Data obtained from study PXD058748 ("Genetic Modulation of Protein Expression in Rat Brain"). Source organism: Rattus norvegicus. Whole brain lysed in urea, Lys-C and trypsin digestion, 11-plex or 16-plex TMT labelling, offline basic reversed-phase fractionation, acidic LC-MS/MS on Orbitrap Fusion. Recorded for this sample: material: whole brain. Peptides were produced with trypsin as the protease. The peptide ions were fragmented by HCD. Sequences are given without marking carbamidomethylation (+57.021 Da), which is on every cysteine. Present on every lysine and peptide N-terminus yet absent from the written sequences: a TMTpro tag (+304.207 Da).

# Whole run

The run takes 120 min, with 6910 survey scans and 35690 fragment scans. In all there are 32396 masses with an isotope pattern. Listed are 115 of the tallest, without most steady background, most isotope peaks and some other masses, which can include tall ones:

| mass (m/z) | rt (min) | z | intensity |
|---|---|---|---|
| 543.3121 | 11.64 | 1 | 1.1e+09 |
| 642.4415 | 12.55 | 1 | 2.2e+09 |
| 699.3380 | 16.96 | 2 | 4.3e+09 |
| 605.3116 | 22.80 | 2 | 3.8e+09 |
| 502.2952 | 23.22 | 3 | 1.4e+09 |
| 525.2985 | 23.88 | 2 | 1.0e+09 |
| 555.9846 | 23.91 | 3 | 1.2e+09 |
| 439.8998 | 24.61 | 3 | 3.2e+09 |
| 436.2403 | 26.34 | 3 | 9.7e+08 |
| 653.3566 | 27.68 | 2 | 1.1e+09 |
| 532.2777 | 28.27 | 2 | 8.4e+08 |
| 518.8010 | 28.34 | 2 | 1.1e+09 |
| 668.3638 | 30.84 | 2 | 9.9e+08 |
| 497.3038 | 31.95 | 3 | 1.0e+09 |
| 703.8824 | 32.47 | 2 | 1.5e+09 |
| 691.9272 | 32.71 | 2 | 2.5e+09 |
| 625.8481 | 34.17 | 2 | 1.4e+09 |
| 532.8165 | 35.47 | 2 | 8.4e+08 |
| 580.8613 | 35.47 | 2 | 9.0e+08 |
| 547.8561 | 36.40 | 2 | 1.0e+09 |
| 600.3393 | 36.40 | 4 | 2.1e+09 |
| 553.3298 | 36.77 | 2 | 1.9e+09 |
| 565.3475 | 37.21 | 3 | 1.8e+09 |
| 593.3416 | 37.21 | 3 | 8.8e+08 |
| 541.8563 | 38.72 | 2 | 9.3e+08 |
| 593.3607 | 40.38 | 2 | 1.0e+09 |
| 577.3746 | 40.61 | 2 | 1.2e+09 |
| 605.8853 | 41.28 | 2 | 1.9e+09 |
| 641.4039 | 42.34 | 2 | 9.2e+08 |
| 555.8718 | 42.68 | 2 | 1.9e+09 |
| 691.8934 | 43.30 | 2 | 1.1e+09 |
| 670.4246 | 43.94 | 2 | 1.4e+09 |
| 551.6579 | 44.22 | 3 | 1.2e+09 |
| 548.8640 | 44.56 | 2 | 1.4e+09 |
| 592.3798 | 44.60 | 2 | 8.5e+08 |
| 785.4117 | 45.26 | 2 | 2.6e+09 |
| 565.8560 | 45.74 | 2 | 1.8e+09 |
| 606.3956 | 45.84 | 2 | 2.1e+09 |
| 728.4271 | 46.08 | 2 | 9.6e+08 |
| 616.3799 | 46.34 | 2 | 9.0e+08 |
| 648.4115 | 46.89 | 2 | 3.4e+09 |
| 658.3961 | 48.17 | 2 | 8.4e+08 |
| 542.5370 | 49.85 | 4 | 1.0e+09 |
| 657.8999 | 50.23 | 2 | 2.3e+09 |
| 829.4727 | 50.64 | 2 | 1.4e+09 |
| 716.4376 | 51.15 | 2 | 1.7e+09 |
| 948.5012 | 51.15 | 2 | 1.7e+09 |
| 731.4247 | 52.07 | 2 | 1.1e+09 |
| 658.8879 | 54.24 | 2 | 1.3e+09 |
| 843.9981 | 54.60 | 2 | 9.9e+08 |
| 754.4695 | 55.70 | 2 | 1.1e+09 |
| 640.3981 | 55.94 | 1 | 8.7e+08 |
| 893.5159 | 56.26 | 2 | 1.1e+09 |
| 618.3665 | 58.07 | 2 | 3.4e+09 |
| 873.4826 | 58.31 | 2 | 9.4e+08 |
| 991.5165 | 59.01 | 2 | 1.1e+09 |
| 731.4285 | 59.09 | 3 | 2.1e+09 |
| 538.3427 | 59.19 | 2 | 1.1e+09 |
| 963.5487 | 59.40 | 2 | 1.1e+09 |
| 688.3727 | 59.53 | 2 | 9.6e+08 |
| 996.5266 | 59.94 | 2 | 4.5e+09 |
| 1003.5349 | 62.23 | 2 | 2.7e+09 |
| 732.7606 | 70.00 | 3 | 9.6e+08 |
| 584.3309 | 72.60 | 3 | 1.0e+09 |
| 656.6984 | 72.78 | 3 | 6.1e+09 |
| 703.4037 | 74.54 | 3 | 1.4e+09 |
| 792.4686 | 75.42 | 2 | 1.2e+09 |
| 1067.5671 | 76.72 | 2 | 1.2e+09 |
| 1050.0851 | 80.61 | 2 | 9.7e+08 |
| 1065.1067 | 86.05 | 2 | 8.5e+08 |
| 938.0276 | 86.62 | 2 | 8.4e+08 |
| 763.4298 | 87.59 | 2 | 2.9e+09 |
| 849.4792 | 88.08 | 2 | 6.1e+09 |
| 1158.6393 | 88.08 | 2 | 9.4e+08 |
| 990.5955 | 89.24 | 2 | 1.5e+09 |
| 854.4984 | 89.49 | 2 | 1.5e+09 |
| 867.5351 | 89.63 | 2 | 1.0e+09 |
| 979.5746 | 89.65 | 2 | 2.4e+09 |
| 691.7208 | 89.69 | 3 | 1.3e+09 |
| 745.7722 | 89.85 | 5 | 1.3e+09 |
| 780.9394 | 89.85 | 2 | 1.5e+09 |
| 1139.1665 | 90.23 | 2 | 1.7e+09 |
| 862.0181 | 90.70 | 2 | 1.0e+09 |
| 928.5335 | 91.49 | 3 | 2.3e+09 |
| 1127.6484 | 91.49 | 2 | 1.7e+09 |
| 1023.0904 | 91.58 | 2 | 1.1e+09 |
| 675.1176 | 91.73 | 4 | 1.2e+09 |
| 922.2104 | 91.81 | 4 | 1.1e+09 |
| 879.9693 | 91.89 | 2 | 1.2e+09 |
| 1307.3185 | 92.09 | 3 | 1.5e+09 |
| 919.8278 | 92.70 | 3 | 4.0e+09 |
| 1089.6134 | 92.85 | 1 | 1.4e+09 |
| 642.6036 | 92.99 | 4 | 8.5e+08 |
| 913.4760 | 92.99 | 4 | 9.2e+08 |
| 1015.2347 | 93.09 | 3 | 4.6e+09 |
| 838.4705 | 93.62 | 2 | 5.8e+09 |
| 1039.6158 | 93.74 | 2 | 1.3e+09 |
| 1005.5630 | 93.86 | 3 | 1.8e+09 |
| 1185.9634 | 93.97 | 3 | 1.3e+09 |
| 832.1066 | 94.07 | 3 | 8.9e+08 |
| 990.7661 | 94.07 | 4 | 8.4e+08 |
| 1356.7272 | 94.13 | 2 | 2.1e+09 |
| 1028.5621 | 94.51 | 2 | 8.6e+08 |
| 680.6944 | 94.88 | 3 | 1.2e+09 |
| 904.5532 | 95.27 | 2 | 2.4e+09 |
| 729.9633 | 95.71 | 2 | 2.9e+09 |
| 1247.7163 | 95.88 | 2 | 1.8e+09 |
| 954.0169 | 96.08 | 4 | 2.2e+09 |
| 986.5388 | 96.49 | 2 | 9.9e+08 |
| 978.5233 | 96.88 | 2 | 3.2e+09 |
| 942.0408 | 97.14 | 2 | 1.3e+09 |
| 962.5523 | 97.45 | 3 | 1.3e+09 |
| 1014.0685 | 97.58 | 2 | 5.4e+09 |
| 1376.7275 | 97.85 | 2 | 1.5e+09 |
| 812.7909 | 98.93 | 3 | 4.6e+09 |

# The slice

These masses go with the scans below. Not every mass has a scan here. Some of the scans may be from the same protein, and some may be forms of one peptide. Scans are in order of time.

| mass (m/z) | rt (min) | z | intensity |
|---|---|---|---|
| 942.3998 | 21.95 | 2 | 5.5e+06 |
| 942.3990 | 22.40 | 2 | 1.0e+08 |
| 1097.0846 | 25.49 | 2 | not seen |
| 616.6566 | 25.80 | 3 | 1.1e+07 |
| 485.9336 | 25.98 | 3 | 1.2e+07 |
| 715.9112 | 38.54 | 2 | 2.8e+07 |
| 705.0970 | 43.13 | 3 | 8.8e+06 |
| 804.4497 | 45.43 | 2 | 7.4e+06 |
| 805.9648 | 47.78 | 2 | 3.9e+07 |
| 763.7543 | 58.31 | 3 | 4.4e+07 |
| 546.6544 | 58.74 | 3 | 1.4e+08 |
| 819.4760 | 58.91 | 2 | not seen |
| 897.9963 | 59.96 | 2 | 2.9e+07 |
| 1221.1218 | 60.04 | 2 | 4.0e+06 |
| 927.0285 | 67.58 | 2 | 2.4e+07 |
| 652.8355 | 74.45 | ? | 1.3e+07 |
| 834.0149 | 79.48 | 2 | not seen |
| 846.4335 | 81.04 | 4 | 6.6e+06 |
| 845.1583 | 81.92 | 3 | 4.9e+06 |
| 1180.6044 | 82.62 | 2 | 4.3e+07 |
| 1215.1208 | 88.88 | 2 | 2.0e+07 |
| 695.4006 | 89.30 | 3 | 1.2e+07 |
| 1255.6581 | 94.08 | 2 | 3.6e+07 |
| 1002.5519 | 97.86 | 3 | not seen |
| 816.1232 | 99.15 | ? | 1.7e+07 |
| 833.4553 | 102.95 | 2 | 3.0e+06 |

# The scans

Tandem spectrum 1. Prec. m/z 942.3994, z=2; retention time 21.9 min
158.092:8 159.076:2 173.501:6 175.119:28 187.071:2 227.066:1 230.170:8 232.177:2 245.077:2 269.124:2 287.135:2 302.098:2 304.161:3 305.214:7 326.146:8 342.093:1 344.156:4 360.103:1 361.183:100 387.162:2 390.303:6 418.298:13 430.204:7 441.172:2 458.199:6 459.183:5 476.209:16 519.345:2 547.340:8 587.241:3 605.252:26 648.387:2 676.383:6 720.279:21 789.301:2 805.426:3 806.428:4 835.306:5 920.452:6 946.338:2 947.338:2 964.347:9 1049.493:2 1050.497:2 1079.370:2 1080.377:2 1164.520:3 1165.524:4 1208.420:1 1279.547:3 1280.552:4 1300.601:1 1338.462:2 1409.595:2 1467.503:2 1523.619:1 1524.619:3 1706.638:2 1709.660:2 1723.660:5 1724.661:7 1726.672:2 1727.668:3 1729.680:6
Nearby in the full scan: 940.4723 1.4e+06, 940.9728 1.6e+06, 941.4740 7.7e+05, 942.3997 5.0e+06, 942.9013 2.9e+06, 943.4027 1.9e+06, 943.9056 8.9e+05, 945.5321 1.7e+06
Putative IDs:
#1 LEEEDEDDEDGER (0.99)
Explained peaks:
- y1-NH3, 158.092
- internal GE-CO, 159.076
- y1, 175.119
- internal GE, 187.071
- internal ED-H2O, 227.066
- internal ED, 245.077
- y2-NH3, 287.135
- internal EDG, 302.098
- y2, 304.161
- cleaved tag, 305.214
- internal DED-H2O, 342.093
- y3-NH3, 344.156
- internal DED, 360.103
- y3, 361.183
- a1, 390.303
- b1, 418.298
- y4-H2O, 458.199
- y4-NH3, 459.183
- y4, 476.209
- a2, 519.345
- b2, 547.340
- y5-H2O, 587.241
- y5, 605.252
- a3, 648.387
- b3, 676.383
- y6, 720.279
- b4, 805.426
- y7, 835.306
- b5, 920.452
- y8-H2O, 946.338
- y8, 964.347
- b6, 1049.493
- b6 M+1, 1050.497
- y9, 1079.370
- y9 M+1, 1080.377
- b7, 1164.520
- b7 M+1, 1165.524
- y10, 1208.420
- b8, 1279.547
- b8 M+1, 1280.552
- b10, 1523.619

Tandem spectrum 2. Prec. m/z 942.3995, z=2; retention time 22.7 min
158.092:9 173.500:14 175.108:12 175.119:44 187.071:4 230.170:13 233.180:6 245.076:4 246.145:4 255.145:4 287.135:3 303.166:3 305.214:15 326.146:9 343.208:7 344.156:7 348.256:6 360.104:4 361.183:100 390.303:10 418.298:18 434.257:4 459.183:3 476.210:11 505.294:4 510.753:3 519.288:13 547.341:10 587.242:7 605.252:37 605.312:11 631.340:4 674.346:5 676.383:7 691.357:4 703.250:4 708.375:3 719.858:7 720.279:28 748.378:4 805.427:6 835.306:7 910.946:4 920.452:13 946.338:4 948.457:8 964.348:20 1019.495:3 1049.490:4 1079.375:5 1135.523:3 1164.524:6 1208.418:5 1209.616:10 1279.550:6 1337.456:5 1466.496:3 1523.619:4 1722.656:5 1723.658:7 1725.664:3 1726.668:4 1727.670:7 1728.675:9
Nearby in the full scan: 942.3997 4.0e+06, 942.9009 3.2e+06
Same precursor as scan 1. The peaks in common include scan 1's y3, y4, y5, y6, y7, y8, y9 and y10.
Putative IDs:
#1 LEEEDEDDEDGER (0.99)
Explained peaks:
- y1-NH3, 158.092
- y1, 175.119
- internal GE, 187.071
- internal ED, 245.076
- y2-NH3, 287.135
- cleaved tag, 305.214
- y3-NH3, 344.156
- internal DED, 360.104
- y3, 361.183
- a1, 390.303
- b1, 418.298
- y4-NH3, 459.183
- y4, 476.210
- b2, 547.341
- y5-H2O, 587.242
- y5, 605.252
- b3, 676.383
- y6-NH3, 703.250
- y6, 720.279
- b4, 805.427
- y7, 835.306
- b5, 920.452
- y8-H2O, 946.338
- y8, 964.348
- b6, 1049.490
- y9, 1079.375
- b7, 1164.524
- y10, 1208.418
- b8, 1279.550
- y11, 1337.456
- y12, 1466.496
- b10, 1523.619

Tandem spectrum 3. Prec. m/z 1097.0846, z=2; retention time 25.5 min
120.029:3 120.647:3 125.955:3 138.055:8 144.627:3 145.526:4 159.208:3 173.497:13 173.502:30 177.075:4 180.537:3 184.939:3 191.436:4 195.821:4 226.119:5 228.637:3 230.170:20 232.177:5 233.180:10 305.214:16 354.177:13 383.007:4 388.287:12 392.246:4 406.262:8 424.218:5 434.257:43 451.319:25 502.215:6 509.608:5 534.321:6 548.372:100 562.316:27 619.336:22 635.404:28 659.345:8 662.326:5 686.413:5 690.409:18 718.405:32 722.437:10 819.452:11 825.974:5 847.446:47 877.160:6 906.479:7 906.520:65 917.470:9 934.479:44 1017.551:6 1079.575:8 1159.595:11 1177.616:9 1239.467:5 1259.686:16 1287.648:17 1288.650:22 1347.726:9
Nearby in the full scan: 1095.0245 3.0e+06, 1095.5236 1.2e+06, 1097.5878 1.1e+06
Putative IDs:
#1 EQGVESPGAQPSSSPK (0.99)
Explained peaks:
- internal QP, 226.119
- cleaved tag, 305.214
- internal PGAQ, 354.177
- a1, 406.262
- b1, 434.257
- y1, 451.319
- a2, 534.321
- y2, 548.372
- b2, 562.316
- b3, 619.336
- y3, 635.404
- a4, 690.409
- b4, 718.405
- y4, 722.437
- a5, 819.452
- b5, 847.446
- a6, 906.479
- y6, 906.520
- b6, 934.479
- y7-NH3, 1017.551
- b9, 1159.595
- y10, 1259.686
- b10, 1287.648
- b10 M+1, 1288.650

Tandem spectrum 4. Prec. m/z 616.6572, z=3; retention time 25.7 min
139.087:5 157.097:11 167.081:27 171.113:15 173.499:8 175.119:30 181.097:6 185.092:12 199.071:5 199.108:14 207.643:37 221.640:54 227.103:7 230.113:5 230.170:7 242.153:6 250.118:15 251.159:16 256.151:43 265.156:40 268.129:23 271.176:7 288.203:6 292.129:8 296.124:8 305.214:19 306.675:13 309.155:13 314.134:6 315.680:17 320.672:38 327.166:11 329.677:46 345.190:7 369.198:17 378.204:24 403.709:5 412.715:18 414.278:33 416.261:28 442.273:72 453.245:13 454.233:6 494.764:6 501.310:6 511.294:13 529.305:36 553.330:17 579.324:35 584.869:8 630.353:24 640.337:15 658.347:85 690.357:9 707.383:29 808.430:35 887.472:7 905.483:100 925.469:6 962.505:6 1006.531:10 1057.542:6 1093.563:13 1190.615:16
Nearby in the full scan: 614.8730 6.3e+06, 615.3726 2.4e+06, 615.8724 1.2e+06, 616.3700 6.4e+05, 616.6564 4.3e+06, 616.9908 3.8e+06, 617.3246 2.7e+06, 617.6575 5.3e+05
Putative IDs:
#1 HSEPSTPTQYGALR (0.99)
Explained peaks:
- internal PS-CO, 157.097
- internal PS-H2O, 167.081
- internal TP-CO, 171.113
- y1, 175.119
- internal TP-H2O, 181.097
- internal PS, 185.092
- internal TP, 199.108
- b1++, 221.640
- internal EP, 227.103
- internal TQ, 230.113
- b2-H2O++, 256.151
- b2++, 265.156
- y2-NH3, 271.176
- y2, 288.203
- internal QY, 292.129
- internal SEP-H2O, 296.124
- cleaved tag, 305.214
- internal PTQ-H2O, 309.155
- internal SEP, 314.134
- b3-H2O++, 320.672
- internal PTQ, 327.166
- b3++, 329.677
- b4-H2O++, 369.198
- b4++, 378.204
- b5-H2O++, 412.715
- a1, 414.278
- y4, 416.261
- b1, 442.273
- y8++, 453.245
- y9-H2O++, 494.764
- a2, 501.310
- b2-H2O, 511.294
- b2, 529.305
- y5, 579.324
- a3, 630.353
- b3-H2O, 640.337
- b3, 658.347
- y6-NH3, 690.357
- y6, 707.383
- y7, 808.430
- y8-H2O, 887.472
- y8, 905.483
- b6-H2O, 925.469
- y9, 1006.531
- y10, 1093.563
- y11, 1190.615

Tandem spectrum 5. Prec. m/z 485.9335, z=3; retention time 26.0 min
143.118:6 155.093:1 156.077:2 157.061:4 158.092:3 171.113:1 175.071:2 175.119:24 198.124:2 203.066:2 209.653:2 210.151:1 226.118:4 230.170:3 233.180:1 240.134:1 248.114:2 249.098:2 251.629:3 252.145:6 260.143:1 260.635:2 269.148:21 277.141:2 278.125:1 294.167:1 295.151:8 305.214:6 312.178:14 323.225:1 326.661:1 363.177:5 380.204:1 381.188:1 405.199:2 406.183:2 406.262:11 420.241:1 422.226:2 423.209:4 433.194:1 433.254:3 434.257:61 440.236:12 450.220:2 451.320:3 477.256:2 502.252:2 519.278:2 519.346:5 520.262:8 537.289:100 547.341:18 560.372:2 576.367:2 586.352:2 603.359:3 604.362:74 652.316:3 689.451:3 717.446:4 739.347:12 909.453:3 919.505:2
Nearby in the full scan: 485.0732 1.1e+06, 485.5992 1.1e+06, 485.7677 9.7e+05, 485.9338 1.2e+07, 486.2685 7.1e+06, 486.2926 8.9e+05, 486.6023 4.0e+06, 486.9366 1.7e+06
Putative IDs:
#1 EIGISDPQHR (0.99)
Explained peaks:
- internal IG-CO, 143.118
- y1-NH3, 158.092
- internal IG, 171.113
- internal SD-CO, 175.071
- y1, 175.119
- internal PQ-CO, 198.124
- internal SD, 203.066
- internal PQ, 226.118
- y4-NH3++, 260.635
- y4++, 269.148
- y2-H2O, 294.167
- y2-NH3, 295.151
- cleaved tag, 305.214
- y2, 312.178
- y5++, 326.661
- internal PQH, 363.177
- a1, 406.262
- y3-H2O, 422.226
- y3-NH3, 423.209
- b1, 434.257
- y3, 440.236
- y4-H2O, 519.278
- a2, 519.346
- y4-NH3, 520.262
- y4, 537.289
- b2, 547.341
- a3, 576.367
- b3-H2O, 586.352
- b3, 604.362
- y5, 652.316
- a4, 689.451
- b4, 717.446
- y6, 739.347
- y8, 909.453
- b6, 919.505

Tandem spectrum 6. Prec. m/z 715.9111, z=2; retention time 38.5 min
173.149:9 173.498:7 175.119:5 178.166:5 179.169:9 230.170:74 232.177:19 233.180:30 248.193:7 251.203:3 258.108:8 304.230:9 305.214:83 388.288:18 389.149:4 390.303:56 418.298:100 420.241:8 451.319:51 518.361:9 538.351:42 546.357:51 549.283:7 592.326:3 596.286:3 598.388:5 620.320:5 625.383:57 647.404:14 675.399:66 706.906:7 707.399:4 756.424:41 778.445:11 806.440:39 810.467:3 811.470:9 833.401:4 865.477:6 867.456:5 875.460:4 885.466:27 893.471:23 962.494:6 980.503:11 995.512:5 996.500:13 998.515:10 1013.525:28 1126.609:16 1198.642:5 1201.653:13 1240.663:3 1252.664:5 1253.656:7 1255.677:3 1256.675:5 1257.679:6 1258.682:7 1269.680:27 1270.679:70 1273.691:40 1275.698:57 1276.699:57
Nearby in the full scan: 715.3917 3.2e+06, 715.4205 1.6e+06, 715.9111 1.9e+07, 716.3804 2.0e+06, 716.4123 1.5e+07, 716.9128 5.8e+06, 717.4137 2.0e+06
Putative IDs:
#1 LQEMSSK (0.99)
Explained peaks:
- internal QE, 258.108
- cleaved tag, 305.214
- internal QEM, 389.149
- a1, 390.303
- b1, 418.298
- y1, 451.319
- a2, 518.361
- y2, 538.351
- b2, 546.357
- y3, 625.383
- a3, 647.404
- b3, 675.399
- p-H2O++, 706.906
- p-NH3++, 707.399
- y4, 756.424
- a4, 778.445
- b4, 806.440
- a5, 865.477
- y5-H2O, 867.456
- b5-H2O, 875.460
- y5, 885.466
- b5, 893.471
- b6-H2O, 962.494
- b6, 980.503
- y6-H2O, 995.512
- y6-NH3, 996.500
- y6, 1013.525

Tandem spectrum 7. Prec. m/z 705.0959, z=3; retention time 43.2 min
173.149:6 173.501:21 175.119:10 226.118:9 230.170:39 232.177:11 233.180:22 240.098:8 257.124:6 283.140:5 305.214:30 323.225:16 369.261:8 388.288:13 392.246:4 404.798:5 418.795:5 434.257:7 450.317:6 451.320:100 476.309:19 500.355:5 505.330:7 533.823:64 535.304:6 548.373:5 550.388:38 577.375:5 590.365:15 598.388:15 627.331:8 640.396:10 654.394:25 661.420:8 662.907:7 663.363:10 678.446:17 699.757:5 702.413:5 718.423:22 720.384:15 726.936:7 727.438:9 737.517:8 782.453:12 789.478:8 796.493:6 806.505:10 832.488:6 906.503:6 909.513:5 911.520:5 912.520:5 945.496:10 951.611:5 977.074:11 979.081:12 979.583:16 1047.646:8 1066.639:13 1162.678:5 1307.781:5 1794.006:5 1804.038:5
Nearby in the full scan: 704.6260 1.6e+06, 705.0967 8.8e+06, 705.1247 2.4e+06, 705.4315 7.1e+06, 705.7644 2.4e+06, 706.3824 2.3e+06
Putative IDs:
#1 KVDDLQQQVK (0.99)
Explained peaks:
- internal QQ, 257.124
- cleaved tag, 305.214
- b1++, 369.261
- b2++, 418.795
- y1, 451.320
- b3++, 476.309
- b4++, 533.823
- y2, 550.388
- b5++, 590.365
- b6++, 654.394
- y3-NH3, 661.420
- y3, 678.446
- b7++, 718.423
- b1, 737.517
- b8++, 782.453
- y4-NH3, 789.478
- y4, 806.505
- b3, 951.611
- y6, 1047.646
- b4, 1066.639
- y7, 1162.678
- b6, 1307.781

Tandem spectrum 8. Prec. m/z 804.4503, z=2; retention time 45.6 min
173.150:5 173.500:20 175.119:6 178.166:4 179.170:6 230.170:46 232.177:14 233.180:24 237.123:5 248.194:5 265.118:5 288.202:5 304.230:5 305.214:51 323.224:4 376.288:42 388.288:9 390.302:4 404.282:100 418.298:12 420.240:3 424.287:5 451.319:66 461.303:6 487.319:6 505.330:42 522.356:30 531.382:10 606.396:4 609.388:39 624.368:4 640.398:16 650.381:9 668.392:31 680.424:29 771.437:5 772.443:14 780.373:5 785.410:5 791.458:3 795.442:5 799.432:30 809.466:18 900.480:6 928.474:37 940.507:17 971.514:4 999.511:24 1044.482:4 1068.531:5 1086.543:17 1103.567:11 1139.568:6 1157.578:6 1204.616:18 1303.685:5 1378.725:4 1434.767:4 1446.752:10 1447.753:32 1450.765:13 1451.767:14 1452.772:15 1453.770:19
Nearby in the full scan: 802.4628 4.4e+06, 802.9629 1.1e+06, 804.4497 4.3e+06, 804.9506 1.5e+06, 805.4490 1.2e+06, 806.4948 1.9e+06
Putative IDs:
#1 VTYMEASAK (0.99)
Explained peaks:
- internal TY-CO, 237.123
- internal TY, 265.118
- cleaved tag, 305.214
- a1, 376.288
- b1, 404.282
- y1, 451.319
- b2-H2O, 487.319
- b2, 505.330
- y2, 522.356
- y3, 609.388
- a3, 640.398
- b3-H2O, 650.381
- b3, 668.392
- y4, 680.424
- a4, 771.437
- y5-H2O, 791.458
- p-H2O++, 795.442
- b4, 799.432
- y5, 809.466
- a5, 900.480
- b5, 928.474
- y6, 940.507
- a6, 971.514
- b6, 999.511
- b7-H2O, 1068.531
- b7, 1086.543
- y7, 1103.567
- b8-H2O, 1139.568
- b8, 1157.578
- y8, 1204.616

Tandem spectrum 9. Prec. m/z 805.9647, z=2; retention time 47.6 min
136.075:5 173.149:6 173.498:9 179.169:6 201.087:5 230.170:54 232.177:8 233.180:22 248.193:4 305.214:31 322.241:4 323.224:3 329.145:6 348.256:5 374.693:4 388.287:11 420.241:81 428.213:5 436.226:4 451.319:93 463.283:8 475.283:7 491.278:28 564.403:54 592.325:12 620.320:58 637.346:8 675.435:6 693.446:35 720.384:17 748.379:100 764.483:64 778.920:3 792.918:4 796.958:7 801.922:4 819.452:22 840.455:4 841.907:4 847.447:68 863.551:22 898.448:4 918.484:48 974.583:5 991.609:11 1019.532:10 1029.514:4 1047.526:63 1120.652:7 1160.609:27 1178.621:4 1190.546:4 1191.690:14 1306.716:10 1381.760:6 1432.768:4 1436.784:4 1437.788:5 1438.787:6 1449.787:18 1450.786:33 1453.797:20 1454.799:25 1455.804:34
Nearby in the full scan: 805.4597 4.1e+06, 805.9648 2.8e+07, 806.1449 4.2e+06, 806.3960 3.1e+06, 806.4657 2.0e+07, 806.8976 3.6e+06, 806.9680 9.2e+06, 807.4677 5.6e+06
Putative IDs:
#1 DAEQVAELK (0.99)
Explained peaks:
- internal AE, 201.087
- cleaved tag, 305.214
- internal AEQ, 329.145
- b1, 420.241
- internal AEQV, 428.213
- y1, 451.319
- a2, 463.283
- b2, 491.278
- y2, 564.403
- a3, 592.325
- b3, 620.320
- y3-H2O, 675.435
- y3, 693.446
- a4, 720.384
- b4, 748.379
- y4, 764.483
- p-H2O++, 796.958
- a5, 819.452
- b5, 847.447
- y5, 863.551
- b6, 918.484
- y6-NH3, 974.583
- y6, 991.609
- a7, 1019.532
- b7-H2O, 1029.514
- b7, 1047.526
- y7, 1120.652
- b8, 1160.609
- y8, 1191.690

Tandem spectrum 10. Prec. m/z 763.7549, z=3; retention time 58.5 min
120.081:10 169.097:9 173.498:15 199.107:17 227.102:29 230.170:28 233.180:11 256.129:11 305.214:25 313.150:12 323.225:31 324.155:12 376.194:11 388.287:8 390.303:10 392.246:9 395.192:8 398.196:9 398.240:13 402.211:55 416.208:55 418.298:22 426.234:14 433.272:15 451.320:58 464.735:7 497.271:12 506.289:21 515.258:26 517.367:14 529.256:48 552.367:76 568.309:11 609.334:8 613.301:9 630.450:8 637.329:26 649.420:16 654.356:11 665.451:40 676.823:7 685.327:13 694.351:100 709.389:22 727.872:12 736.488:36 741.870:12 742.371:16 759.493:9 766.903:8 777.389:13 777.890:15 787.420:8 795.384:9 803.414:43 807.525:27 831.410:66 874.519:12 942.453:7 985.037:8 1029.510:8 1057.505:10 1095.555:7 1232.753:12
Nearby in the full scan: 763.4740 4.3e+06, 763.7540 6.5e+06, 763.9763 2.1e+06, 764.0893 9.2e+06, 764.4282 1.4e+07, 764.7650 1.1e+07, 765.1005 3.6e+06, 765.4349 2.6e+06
Putative IDs:
#1 SNMGHPEPASGLAALTK (0.99)
Explained peaks:
- internal PA, 169.097
- internal PE-CO, 199.107
- internal PE, 227.102
- internal PAS, 256.129
- cleaved tag, 305.214
- internal PASG, 313.150
- internal PEP, 324.155
- b1, 392.246
- internal PEPA, 395.192
- b5++, 416.208
- internal PASGL, 426.234
- y1, 451.320
- b6++, 464.735
- internal PASGLA, 497.271
- b2, 506.289
- b7++, 529.256
- y2, 552.367
- a3, 609.334
- b9++, 613.301
- b3, 637.329
- y3, 665.451
- b11++, 685.327
- b4, 694.351
- y4, 736.488
- b12++, 741.870
- b12++ M+1, 742.371
- b13++, 777.389
- b13++ M+1, 777.890
- a5, 803.414
- y5, 807.525
- b5, 831.410
- a7, 1029.510
- b7, 1057.505
- y10, 1232.753

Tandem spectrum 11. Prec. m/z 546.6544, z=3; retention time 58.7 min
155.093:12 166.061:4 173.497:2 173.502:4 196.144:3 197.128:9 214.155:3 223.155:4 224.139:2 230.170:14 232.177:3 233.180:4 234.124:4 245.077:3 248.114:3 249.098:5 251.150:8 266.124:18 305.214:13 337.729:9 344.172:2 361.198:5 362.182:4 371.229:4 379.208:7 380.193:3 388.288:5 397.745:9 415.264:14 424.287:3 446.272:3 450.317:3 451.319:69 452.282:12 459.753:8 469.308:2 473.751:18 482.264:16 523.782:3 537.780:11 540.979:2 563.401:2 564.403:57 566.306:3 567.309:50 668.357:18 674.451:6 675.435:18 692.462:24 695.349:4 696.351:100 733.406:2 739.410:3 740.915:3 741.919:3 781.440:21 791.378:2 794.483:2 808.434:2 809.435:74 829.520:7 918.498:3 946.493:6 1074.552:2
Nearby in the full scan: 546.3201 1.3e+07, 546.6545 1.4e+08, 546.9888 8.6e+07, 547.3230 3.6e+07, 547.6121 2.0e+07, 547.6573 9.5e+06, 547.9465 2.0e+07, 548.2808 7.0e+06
Putative IDs:
#1 FDELHQLK (0.99)
Explained peaks:
- internal LH-CO, 223.155
- internal DE, 245.077
- internal LH, 251.150
- internal HQ, 266.124
- cleaved tag, 305.214
- internal ELH-H2O, 362.182
- internal LHQ, 379.208
- internal ELH, 380.193
- y4++, 415.264
- a1, 424.287
- y1, 451.319
- b1, 452.282
- b5++, 473.751
- b6++, 537.780
- p-NH3+++, 540.979
- y2, 564.403
- b2, 567.309
- a3, 668.357
- y3-H2O, 674.451
- y3-NH3, 675.435
- y3, 692.462
- b3, 696.351
- a4, 781.440
- b4, 809.435
- y4, 829.520
- a5, 918.498
- b5, 946.493
- b6, 1074.552

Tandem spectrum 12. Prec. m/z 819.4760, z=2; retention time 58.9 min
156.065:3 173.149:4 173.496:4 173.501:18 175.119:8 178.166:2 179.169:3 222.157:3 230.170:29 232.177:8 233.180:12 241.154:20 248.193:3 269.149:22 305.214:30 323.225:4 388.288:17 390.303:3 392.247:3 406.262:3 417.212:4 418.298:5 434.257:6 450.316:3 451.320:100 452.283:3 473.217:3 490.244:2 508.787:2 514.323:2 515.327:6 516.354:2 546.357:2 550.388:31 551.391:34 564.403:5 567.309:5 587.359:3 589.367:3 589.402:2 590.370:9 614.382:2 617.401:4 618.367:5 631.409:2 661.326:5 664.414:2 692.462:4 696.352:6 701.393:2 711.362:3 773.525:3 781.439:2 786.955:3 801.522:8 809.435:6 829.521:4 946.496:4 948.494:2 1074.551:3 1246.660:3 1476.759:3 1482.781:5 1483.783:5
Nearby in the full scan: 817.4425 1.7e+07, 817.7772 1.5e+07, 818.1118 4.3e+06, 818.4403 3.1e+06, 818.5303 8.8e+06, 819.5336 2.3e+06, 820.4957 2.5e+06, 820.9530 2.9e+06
The same neutral mass as scan 11, at another charge and at about the same time. Shared peaks include that scan's b3, b4, b5, b6, y1, y2, y3 and y4.
Putative IDs:
#1 FDELHQLK (0.99)
Explained peaks:
- cleaved tag, 305.214
- y1, 451.320
- b1, 452.283
- y2, 564.403
- b2, 567.309
- y3, 692.462
- b3, 696.352
- a4, 781.439
- b4, 809.435
- y4, 829.521
- b5, 946.496
- b6, 1074.551

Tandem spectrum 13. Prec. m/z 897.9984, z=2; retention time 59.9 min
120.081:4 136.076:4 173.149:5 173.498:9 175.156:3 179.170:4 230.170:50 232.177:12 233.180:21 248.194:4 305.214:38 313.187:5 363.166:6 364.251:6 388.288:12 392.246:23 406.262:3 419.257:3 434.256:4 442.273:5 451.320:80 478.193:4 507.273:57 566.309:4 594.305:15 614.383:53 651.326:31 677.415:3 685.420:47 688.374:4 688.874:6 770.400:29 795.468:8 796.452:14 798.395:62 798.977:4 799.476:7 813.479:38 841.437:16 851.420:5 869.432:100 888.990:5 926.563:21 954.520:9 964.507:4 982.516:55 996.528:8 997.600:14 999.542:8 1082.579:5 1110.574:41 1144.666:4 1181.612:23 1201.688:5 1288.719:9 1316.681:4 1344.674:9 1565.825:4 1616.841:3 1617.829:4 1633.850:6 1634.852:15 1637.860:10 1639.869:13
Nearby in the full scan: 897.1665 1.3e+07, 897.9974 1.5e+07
Putative IDs:
#1 SDSGFAIQAYK (0.99)
Explained peaks:
- F immonium, 120.081
- Y immonium, 136.076
- cleaved tag, 305.214
- internal AIQ, 313.187
- internal QAY, 363.166
- a1, 364.251
- b1, 392.246
- y1, 451.320
- b2, 507.273
- a3, 566.309
- b3, 594.305
- y2, 614.383
- b4, 651.326
- y3, 685.420
- a5, 770.400
- y4-H2O, 795.468
- y4-NH3, 796.452
- b5, 798.395
- y4, 813.479
- a6, 841.437
- b6-H2O, 851.420
- b6, 869.432
- p-H2O++, 888.990
- y5, 926.563
- a7, 954.520
- b7-H2O, 964.507
- b7, 982.516
- y6, 997.600
- a8, 1082.579
- b8, 1110.574
- y7, 1144.666
- b9, 1181.612
- y8, 1201.688
- y9, 1288.719
- a10, 1316.681
- b10, 1344.674

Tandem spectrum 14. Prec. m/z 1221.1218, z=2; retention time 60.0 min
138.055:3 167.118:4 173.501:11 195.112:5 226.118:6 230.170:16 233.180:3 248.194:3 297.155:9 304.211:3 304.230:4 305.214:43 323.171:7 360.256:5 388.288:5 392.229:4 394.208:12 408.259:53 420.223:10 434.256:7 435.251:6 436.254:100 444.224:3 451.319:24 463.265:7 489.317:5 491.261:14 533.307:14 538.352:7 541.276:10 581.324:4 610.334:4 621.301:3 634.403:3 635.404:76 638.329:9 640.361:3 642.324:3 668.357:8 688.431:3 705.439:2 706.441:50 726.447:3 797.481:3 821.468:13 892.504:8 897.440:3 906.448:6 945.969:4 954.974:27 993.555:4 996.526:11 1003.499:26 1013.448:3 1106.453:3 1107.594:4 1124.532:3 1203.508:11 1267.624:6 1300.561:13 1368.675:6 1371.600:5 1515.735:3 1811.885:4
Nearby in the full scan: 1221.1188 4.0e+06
Putative IDs:
#1 MPPPQAFTCNTADAPSK (0.99)
Explained peaks:
- internal PP-CO, 167.118
- internal PP, 195.112
- internal PQ, 226.118
- internal PQA, 297.155
- cleaved tag, 305.214
- internal PPQ, 323.171
- internal PPQA, 394.208
- a1, 408.259
- internal PPPQ, 420.223
- b1, 436.254
- internal PQAF, 444.224
- y1, 451.319
- internal PPPQA, 491.261
- b2, 533.307
- y2, 538.352
- internal PPQAF, 541.276
- y3, 635.404
- internal PPPQAF, 638.329
- internal PPQAFT, 642.324
- y4-H2O, 688.431
- y4, 706.441
- y5, 821.468
- y6, 892.504
- y14-H2O++, 897.440
- y14++, 906.448
- y15-H2O++, 945.969
- y15++, 954.974
- y7, 993.555
- y16++, 1003.499
- y8, 1107.594
- y9, 1267.624
- y10, 1368.675
- y11, 1515.735
- y14, 1811.885

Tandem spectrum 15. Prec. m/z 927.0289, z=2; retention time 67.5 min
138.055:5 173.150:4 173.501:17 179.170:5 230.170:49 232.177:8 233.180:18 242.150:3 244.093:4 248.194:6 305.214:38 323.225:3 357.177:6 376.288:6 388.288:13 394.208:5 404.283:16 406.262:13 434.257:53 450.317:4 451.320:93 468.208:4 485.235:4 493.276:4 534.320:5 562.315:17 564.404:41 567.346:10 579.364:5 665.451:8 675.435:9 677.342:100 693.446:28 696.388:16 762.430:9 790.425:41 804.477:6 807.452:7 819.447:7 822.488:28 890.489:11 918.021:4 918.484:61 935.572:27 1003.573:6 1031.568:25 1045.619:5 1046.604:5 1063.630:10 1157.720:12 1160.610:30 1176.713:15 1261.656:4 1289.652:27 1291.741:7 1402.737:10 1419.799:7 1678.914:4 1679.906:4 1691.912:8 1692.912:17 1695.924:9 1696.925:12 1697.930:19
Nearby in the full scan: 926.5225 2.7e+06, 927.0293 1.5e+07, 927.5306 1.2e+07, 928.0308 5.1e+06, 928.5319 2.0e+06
Putative IDs:
#1 EQDLQLEELK (0.99)
Explained peaks:
- internal LQ, 242.150
- internal QD, 244.093
- cleaved tag, 305.214
- internal QDL, 357.177
- a1, 406.262
- b1, 434.257
- y1, 451.320
- internal QDLQ, 485.235
- a2, 534.320
- b2, 562.315
- y2, 564.404
- y3-H2O, 675.435
- b3, 677.342
- y3, 693.446
- a4, 762.430
- b4, 790.425
- y4-H2O, 804.477
- y4, 822.488
- a5, 890.489
- p-H2O++, 918.021
- b5, 918.484
- y5, 935.572
- a6, 1003.573
- b6, 1031.568
- y6-H2O, 1045.619
- y6-NH3, 1046.604
- y6, 1063.630
- b7, 1160.610
- y7, 1176.713
- a8, 1261.656
- b8, 1289.652
- y8, 1291.741
- b9, 1402.737
- y9, 1419.799

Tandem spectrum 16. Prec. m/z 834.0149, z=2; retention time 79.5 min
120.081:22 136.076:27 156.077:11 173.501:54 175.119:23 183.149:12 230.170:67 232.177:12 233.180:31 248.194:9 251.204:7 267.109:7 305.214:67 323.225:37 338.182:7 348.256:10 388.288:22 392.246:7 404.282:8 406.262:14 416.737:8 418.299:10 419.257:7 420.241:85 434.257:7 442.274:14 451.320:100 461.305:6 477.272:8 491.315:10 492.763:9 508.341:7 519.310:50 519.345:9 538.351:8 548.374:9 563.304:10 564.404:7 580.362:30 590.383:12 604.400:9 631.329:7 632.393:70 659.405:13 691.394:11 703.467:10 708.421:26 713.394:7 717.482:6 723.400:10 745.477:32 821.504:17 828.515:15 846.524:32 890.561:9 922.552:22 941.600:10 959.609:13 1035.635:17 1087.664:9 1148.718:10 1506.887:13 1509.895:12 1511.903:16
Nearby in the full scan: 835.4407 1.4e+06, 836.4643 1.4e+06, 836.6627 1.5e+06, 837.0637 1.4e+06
Putative IDs:
#1 DVILTLQEK (0.99)
Explained peaks:
- cleaved tag, 305.214
- a1, 392.246
- b1, 420.241
- y1, 451.320
- a2, 491.315
- b2, 519.310
- y2, 580.362
- a3, 604.400
- b3, 632.393
- y3-NH3, 691.394
- y3, 708.421
- a4, 717.482
- b4, 745.477
- y4, 821.504
- b5-H2O, 828.515
- b5, 846.524
- y5, 922.552
- b6-H2O, 941.600
- b6, 959.609
- y6, 1035.635
- b7, 1087.664
- y7, 1148.718

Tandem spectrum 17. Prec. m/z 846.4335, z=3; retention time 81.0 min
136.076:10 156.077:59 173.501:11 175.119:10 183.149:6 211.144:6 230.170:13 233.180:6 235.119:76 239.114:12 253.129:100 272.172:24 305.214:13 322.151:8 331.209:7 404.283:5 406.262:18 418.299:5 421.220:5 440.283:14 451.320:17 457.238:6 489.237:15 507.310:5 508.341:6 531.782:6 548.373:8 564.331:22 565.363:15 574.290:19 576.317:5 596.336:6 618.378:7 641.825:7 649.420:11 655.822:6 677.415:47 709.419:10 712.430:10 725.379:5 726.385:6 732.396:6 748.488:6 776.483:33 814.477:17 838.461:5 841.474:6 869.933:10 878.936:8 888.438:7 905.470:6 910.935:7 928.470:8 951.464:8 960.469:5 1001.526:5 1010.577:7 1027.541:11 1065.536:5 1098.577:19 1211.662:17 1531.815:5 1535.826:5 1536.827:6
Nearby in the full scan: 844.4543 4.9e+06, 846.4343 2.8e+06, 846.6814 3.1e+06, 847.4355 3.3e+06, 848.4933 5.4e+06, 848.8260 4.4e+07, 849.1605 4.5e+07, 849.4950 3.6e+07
Putative IDs:
#1 TAHSEM[Oxidation]IGYWTVEFGGK (0.90)
Explained peaks:
- Y immonium, 136.076
- cleaved tag, 305.214
- b1, 406.262
- y1, 451.320
- b6++, 489.237
- y2, 508.341
- y3, 565.363
- b8++, 574.290
- b9++, 655.822
- y4, 712.430
- y5, 841.474

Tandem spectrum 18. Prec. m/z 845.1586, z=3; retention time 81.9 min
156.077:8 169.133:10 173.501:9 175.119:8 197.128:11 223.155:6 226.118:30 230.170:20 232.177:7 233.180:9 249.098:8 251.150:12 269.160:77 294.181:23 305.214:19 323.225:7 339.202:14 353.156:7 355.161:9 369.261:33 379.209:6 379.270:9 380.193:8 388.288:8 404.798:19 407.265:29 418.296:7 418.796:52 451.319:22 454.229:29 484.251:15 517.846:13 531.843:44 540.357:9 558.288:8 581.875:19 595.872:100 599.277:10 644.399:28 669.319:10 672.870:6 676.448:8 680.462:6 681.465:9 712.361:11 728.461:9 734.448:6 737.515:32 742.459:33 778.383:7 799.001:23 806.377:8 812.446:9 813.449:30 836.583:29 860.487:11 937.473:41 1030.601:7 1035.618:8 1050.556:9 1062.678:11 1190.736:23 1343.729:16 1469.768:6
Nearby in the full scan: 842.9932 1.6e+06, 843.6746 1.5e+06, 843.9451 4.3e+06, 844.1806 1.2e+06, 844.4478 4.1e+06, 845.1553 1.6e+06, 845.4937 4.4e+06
Putative IDs:
#1 KVPEQPPVLPQLDSQHL (0.99)
Explained peaks:
- internal VP-CO, 169.133
- internal VP, 197.128
- internal QP, 226.118
- y2-H2O, 251.150
- y2, 269.160
- internal PPV, 294.181
- cleaved tag, 305.214
- internal LPQ, 339.202
- internal SQH, 353.156
- internal PEQ, 355.161
- b1++, 369.261
- y3-H2O, 379.209
- y3-NH3, 380.193
- internal PPVL, 407.265
- b2++, 418.796
- internal VPEQ, 454.229
- y4, 484.251
- b4++, 531.843
- b5++, 595.872
- y5, 599.277
- b6++, 644.399
- internal PQLDSQ, 669.319
- y6, 712.361
- b1, 737.515
- b8++, 742.459
- b9++, 799.001
- b2, 836.583
- y8, 937.473
- y9, 1050.556
- b4, 1062.678
- b5, 1190.736
- y12, 1343.729

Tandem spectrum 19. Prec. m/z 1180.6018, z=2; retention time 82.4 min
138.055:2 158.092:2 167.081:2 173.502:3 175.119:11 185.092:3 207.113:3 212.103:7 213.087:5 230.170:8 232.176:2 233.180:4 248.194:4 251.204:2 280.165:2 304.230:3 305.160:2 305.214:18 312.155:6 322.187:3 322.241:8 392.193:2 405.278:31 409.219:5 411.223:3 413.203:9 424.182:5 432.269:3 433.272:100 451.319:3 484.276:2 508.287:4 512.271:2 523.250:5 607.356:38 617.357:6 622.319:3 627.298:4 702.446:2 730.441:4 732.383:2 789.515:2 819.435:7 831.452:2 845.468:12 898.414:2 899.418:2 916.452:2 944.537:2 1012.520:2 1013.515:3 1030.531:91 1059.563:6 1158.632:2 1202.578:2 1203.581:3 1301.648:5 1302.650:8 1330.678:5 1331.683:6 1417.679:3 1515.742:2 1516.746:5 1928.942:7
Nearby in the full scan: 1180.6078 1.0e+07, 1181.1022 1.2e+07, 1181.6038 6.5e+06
Putative IDs:
#1 QPSLDVDVGDPNPDVVSFR (0.99)
Explained peaks:
- y1-NH3, 158.092
- internal PS-H2O, 167.081
- y1, 175.119
- internal PS, 185.092
- internal PN, 212.103
- internal DP, 213.087
- y2-NH3, 305.160
- cleaved tag, 305.214
- internal PDV, 312.155
- y2, 322.187
- y3-NH3, 392.193
- a1, 405.278
- y3, 409.219
- internal PDVV, 411.223
- internal PSLD, 413.203
- internal DPNP, 424.182
- b1, 433.272
- y4, 508.287
- internal PSLDV, 512.271
- internal PNPDV, 523.250
- y5, 607.356
- b3, 617.357
- internal PNPDVV, 622.319
- internal PSLDVD, 627.298
- a4, 702.446
- b4, 730.441
- y7, 819.435
- b5, 845.468
- y8-NH3, 916.452
- b6, 944.537
- y9-H2O, 1012.520
- y9-H2O M+1, 1013.515
- y9, 1030.531
- b7, 1059.563
- b8, 1158.632
- y11, 1202.578
- y11 M+1, 1203.581
- y12, 1301.648
- y12 M+1, 1302.650
- b10, 1330.678
- b10 M+1, 1331.683
- y14, 1515.742

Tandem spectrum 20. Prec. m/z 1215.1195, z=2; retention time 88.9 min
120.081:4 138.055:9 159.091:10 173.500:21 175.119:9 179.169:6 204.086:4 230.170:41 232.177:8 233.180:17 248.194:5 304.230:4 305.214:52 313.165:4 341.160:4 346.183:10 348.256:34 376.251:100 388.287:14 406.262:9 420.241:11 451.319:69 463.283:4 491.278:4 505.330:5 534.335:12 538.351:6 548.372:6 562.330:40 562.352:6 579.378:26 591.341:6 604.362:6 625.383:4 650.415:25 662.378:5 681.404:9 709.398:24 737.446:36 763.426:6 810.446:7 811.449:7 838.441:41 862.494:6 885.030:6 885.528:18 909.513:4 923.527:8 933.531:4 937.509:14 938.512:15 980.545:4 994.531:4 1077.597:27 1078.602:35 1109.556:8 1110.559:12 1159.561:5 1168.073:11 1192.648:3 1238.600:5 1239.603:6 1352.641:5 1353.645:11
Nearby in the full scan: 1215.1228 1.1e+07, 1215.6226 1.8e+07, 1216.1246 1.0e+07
Putative IDs:
#1 AWFEVGDENPGWSAQK (0.99)
Explained peaks:
- F immonium, 120.081
- W immonium, 159.091
- cleaved tag, 305.214
- internal PGW, 341.160
- a1, 348.256
- b1, 376.251
- y1, 451.319
- a2, 534.335
- b2, 562.330
- y2-NH3, 562.352
- y2, 579.378
- y3, 650.415
- a3, 681.404
- b3, 709.398
- y4, 737.446
- a4, 810.446
- a4 M+1, 811.449
- b4, 838.441
- a5, 909.513
- y5, 923.527
- b5, 937.509
- b5 M+1, 938.512
- y6, 980.545
- b6, 994.531
- y7, 1077.597
- y7 M+1, 1078.602
- b7, 1109.556
- b8, 1238.600
- b8 M+1, 1239.603
- b9, 1352.641

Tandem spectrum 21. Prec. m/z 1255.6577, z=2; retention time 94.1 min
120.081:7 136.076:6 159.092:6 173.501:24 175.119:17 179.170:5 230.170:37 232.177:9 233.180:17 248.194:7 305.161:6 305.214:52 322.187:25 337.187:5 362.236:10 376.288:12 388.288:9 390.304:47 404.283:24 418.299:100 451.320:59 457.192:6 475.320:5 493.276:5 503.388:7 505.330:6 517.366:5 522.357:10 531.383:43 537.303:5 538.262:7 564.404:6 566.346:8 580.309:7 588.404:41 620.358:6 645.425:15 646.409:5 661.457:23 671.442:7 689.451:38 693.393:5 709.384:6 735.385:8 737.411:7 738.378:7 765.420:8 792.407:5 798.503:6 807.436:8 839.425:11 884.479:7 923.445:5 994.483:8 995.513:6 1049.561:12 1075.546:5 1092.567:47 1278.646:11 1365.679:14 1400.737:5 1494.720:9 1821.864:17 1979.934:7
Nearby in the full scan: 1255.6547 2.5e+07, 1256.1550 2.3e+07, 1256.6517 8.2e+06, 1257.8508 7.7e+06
Putative IDs:
#1 LLGTPTEESWPGVTSISEFR (0.99)
Explained peaks:
- F immonium, 120.081
- W immonium, 159.092
- y1, 175.119
- y2-NH3, 305.161
- cleaved tag, 305.214
- y2, 322.187
- a1, 390.304
- b1, 418.299
- internal PTEE, 457.192
- a2, 503.388
- b2, 531.383
- y4, 538.262
- b3, 588.404
- a4, 661.457
- b4-H2O, 671.442
- b4, 689.451
- y6, 738.378
- y7, 839.425
- y9, 995.513
- y10-NH3, 1075.546
- y10, 1092.567
- y11, 1278.646
- y12, 1365.679
- b10-H2O, 1400.737
- y13, 1494.720
- y16, 1821.864
- y18, 1979.934

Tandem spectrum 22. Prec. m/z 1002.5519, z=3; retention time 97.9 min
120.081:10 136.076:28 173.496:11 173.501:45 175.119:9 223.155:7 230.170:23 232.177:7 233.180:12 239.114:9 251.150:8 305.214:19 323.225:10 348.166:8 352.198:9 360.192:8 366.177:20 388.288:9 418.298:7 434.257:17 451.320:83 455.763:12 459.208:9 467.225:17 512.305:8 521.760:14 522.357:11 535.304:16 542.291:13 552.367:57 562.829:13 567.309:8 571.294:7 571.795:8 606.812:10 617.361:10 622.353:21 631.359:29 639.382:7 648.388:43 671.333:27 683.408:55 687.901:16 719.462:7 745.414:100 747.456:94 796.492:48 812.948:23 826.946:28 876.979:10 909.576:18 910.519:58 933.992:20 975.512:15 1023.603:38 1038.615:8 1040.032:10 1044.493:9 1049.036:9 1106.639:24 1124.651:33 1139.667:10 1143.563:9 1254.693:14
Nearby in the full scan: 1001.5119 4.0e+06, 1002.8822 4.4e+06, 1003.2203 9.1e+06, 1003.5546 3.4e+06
Putative IDs:
#1 ETLVYLTHLDYVDTEIIMTK (0.99)
Explained peaks:
- Y immonium, 136.076
- internal HL-CO, 223.155
- internal TH, 239.114
- internal HL, 251.150
- cleaved tag, 305.214
- internal LTH, 352.198
- internal HLD, 366.177
- b1, 434.257
- y1, 451.320
- internal DTEI, 459.208
- internal THLD, 467.225
- b2, 535.304
- y2, 552.367
- b8-H2O++, 622.353
- b8++, 631.359
- b3, 648.388
- y3, 683.408
- b9++, 687.901
- a4, 719.462
- b10++, 745.414
- b4, 747.456
- y4, 796.492
- b11++, 826.946
- y5, 909.576
- b5, 910.519
- b13++, 933.992
- b14-H2O++, 975.512
- b6, 1023.603
- y6, 1038.615
- b15-H2O++, 1040.032
- b15++, 1049.036
- b7-H2O, 1106.639
- b7, 1124.651
- y7, 1139.667
- y8, 1254.693

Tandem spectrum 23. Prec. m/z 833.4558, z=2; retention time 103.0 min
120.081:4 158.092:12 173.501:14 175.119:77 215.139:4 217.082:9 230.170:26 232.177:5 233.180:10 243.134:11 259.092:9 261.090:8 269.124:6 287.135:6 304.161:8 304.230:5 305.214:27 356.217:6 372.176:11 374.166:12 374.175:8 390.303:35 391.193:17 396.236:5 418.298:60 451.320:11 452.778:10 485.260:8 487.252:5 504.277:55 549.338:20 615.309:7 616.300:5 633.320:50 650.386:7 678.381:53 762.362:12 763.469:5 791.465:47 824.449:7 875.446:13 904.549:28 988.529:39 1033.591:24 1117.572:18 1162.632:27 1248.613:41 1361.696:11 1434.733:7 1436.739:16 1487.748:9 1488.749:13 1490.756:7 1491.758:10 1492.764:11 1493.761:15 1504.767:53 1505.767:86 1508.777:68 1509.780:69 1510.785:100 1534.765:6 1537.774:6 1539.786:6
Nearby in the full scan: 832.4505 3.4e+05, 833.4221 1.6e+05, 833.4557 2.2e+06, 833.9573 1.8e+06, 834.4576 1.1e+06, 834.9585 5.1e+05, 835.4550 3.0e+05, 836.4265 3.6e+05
Putative IDs:
#1 LMELLEEISER (0.99)
Explained peaks:
- y1-NH3, 158.092
- y1, 175.119
- internal EL-CO, 215.139
- internal SE, 217.082
- internal EL, 243.134
- internal EE, 259.092
- internal ME, 261.090
- y2-NH3, 287.135
- y2, 304.161
- cleaved tag, 305.214
- internal ELL, 356.217
- internal LEE, 372.176
- y3-NH3, 374.166
- internal MEL, 374.175
- a1, 390.303
- y3, 391.193
- b1, 418.298
- internal ELLE, 485.260
- y4-NH3, 487.252
- y4, 504.277
- b2, 549.338
- y5-H2O, 615.309
- y5, 633.320
- a3, 650.386
- b3, 678.381
- y6, 762.362
- a4, 763.469
- b4, 791.465
- p-H2O++, 824.449
- y7, 875.446
- b5, 904.549
- y8, 988.529
- b6, 1033.591
- y9, 1117.572
- b7, 1162.632
- y10, 1248.613

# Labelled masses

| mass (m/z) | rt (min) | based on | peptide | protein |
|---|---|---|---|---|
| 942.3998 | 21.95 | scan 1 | LEEEDEDDEDGER | Capn2 |
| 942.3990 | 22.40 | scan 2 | LEEEDEDDEDGER | Capn2 |
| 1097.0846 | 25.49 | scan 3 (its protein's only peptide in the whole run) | EQGVESPGAQPSSSPK | Txlna (rests on one peptide) |
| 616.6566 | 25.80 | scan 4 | HSEPSTPTQYGALR | Dlgap2 |
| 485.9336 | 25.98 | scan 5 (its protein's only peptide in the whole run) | EIGISDPQHR | Anks1a (rests on one peptide) |
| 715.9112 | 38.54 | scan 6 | LQEMSSK | Fasn |
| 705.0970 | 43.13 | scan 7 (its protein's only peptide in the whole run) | KVDDLQQQVK | Golga5 (rests on one peptide) |
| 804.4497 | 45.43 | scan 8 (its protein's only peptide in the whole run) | VTYMEASAK | Rras2 (rests on one peptide) |
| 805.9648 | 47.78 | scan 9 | DAEQVAELK | Uso1 |
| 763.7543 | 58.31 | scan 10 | SNMGHPEPASGLAALTK | Fasn |
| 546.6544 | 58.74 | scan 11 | FDELHQLK | Dlgap2 (or a close relative) |
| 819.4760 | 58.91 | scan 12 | FDELHQLK | Dlgap2 (or a close relative) |
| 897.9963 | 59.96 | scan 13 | SDSGFAIQAYK | P33monox |
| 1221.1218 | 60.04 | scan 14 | MPPPQAFTCNTADAPSK | Rhot1 |
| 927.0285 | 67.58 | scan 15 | EQDLQLEELK | Uso1 |
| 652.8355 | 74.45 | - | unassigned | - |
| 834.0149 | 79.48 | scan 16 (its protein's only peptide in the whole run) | DVILTLQEK | Frmpd4 (rests on one peptide) |
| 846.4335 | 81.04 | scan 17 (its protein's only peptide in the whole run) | TAHSEM[Oxidation]IGYWTVEFGGK | Nipsnap3b (rests on one peptide) |
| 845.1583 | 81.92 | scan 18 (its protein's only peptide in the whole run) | KVPEQPPVLPQLDSQHL | Nucb1 (rests on one peptide) |
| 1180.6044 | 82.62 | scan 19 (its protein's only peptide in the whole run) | QPSLDVDVGDPNPDVVSFR | Pde1b (rests on one peptide) |
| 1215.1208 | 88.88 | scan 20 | AWFEVGDENPGWSAQK | Uso1 |
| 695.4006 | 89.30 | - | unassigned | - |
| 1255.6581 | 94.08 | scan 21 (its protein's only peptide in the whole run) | LLGTPTEESWPGVTSISEFR | Cdk18 (rests on one peptide) |
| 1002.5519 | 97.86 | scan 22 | ETLVYLTHLDYVDTEIIMTK | Xpo1 |
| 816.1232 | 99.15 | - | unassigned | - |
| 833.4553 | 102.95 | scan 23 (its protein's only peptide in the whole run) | LMELLEEISER | Naa20 (rests on one peptide) |

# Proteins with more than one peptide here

- Scans 4, 11 and 12: 2 peptides of Disks large-associated protein 2 (Dlgap2, P97837). These scans cover residues 810-823 and 967-974 of its 1059 residues. 1 of the peptides could also come from a close relative.
- Scans 6 and 10: 2 peptides of Fatty acid synthase (Fasn, P12785). These scans cover residues 327-343 and 2182-2188 of its 2505 residues.
- Scans 9, 15 and 20: 3 peptides of General vesicular transport factor p115 (Uso1, P41542). These scans cover residues 261-276, 661-670 and 783-791 of its 959 residues.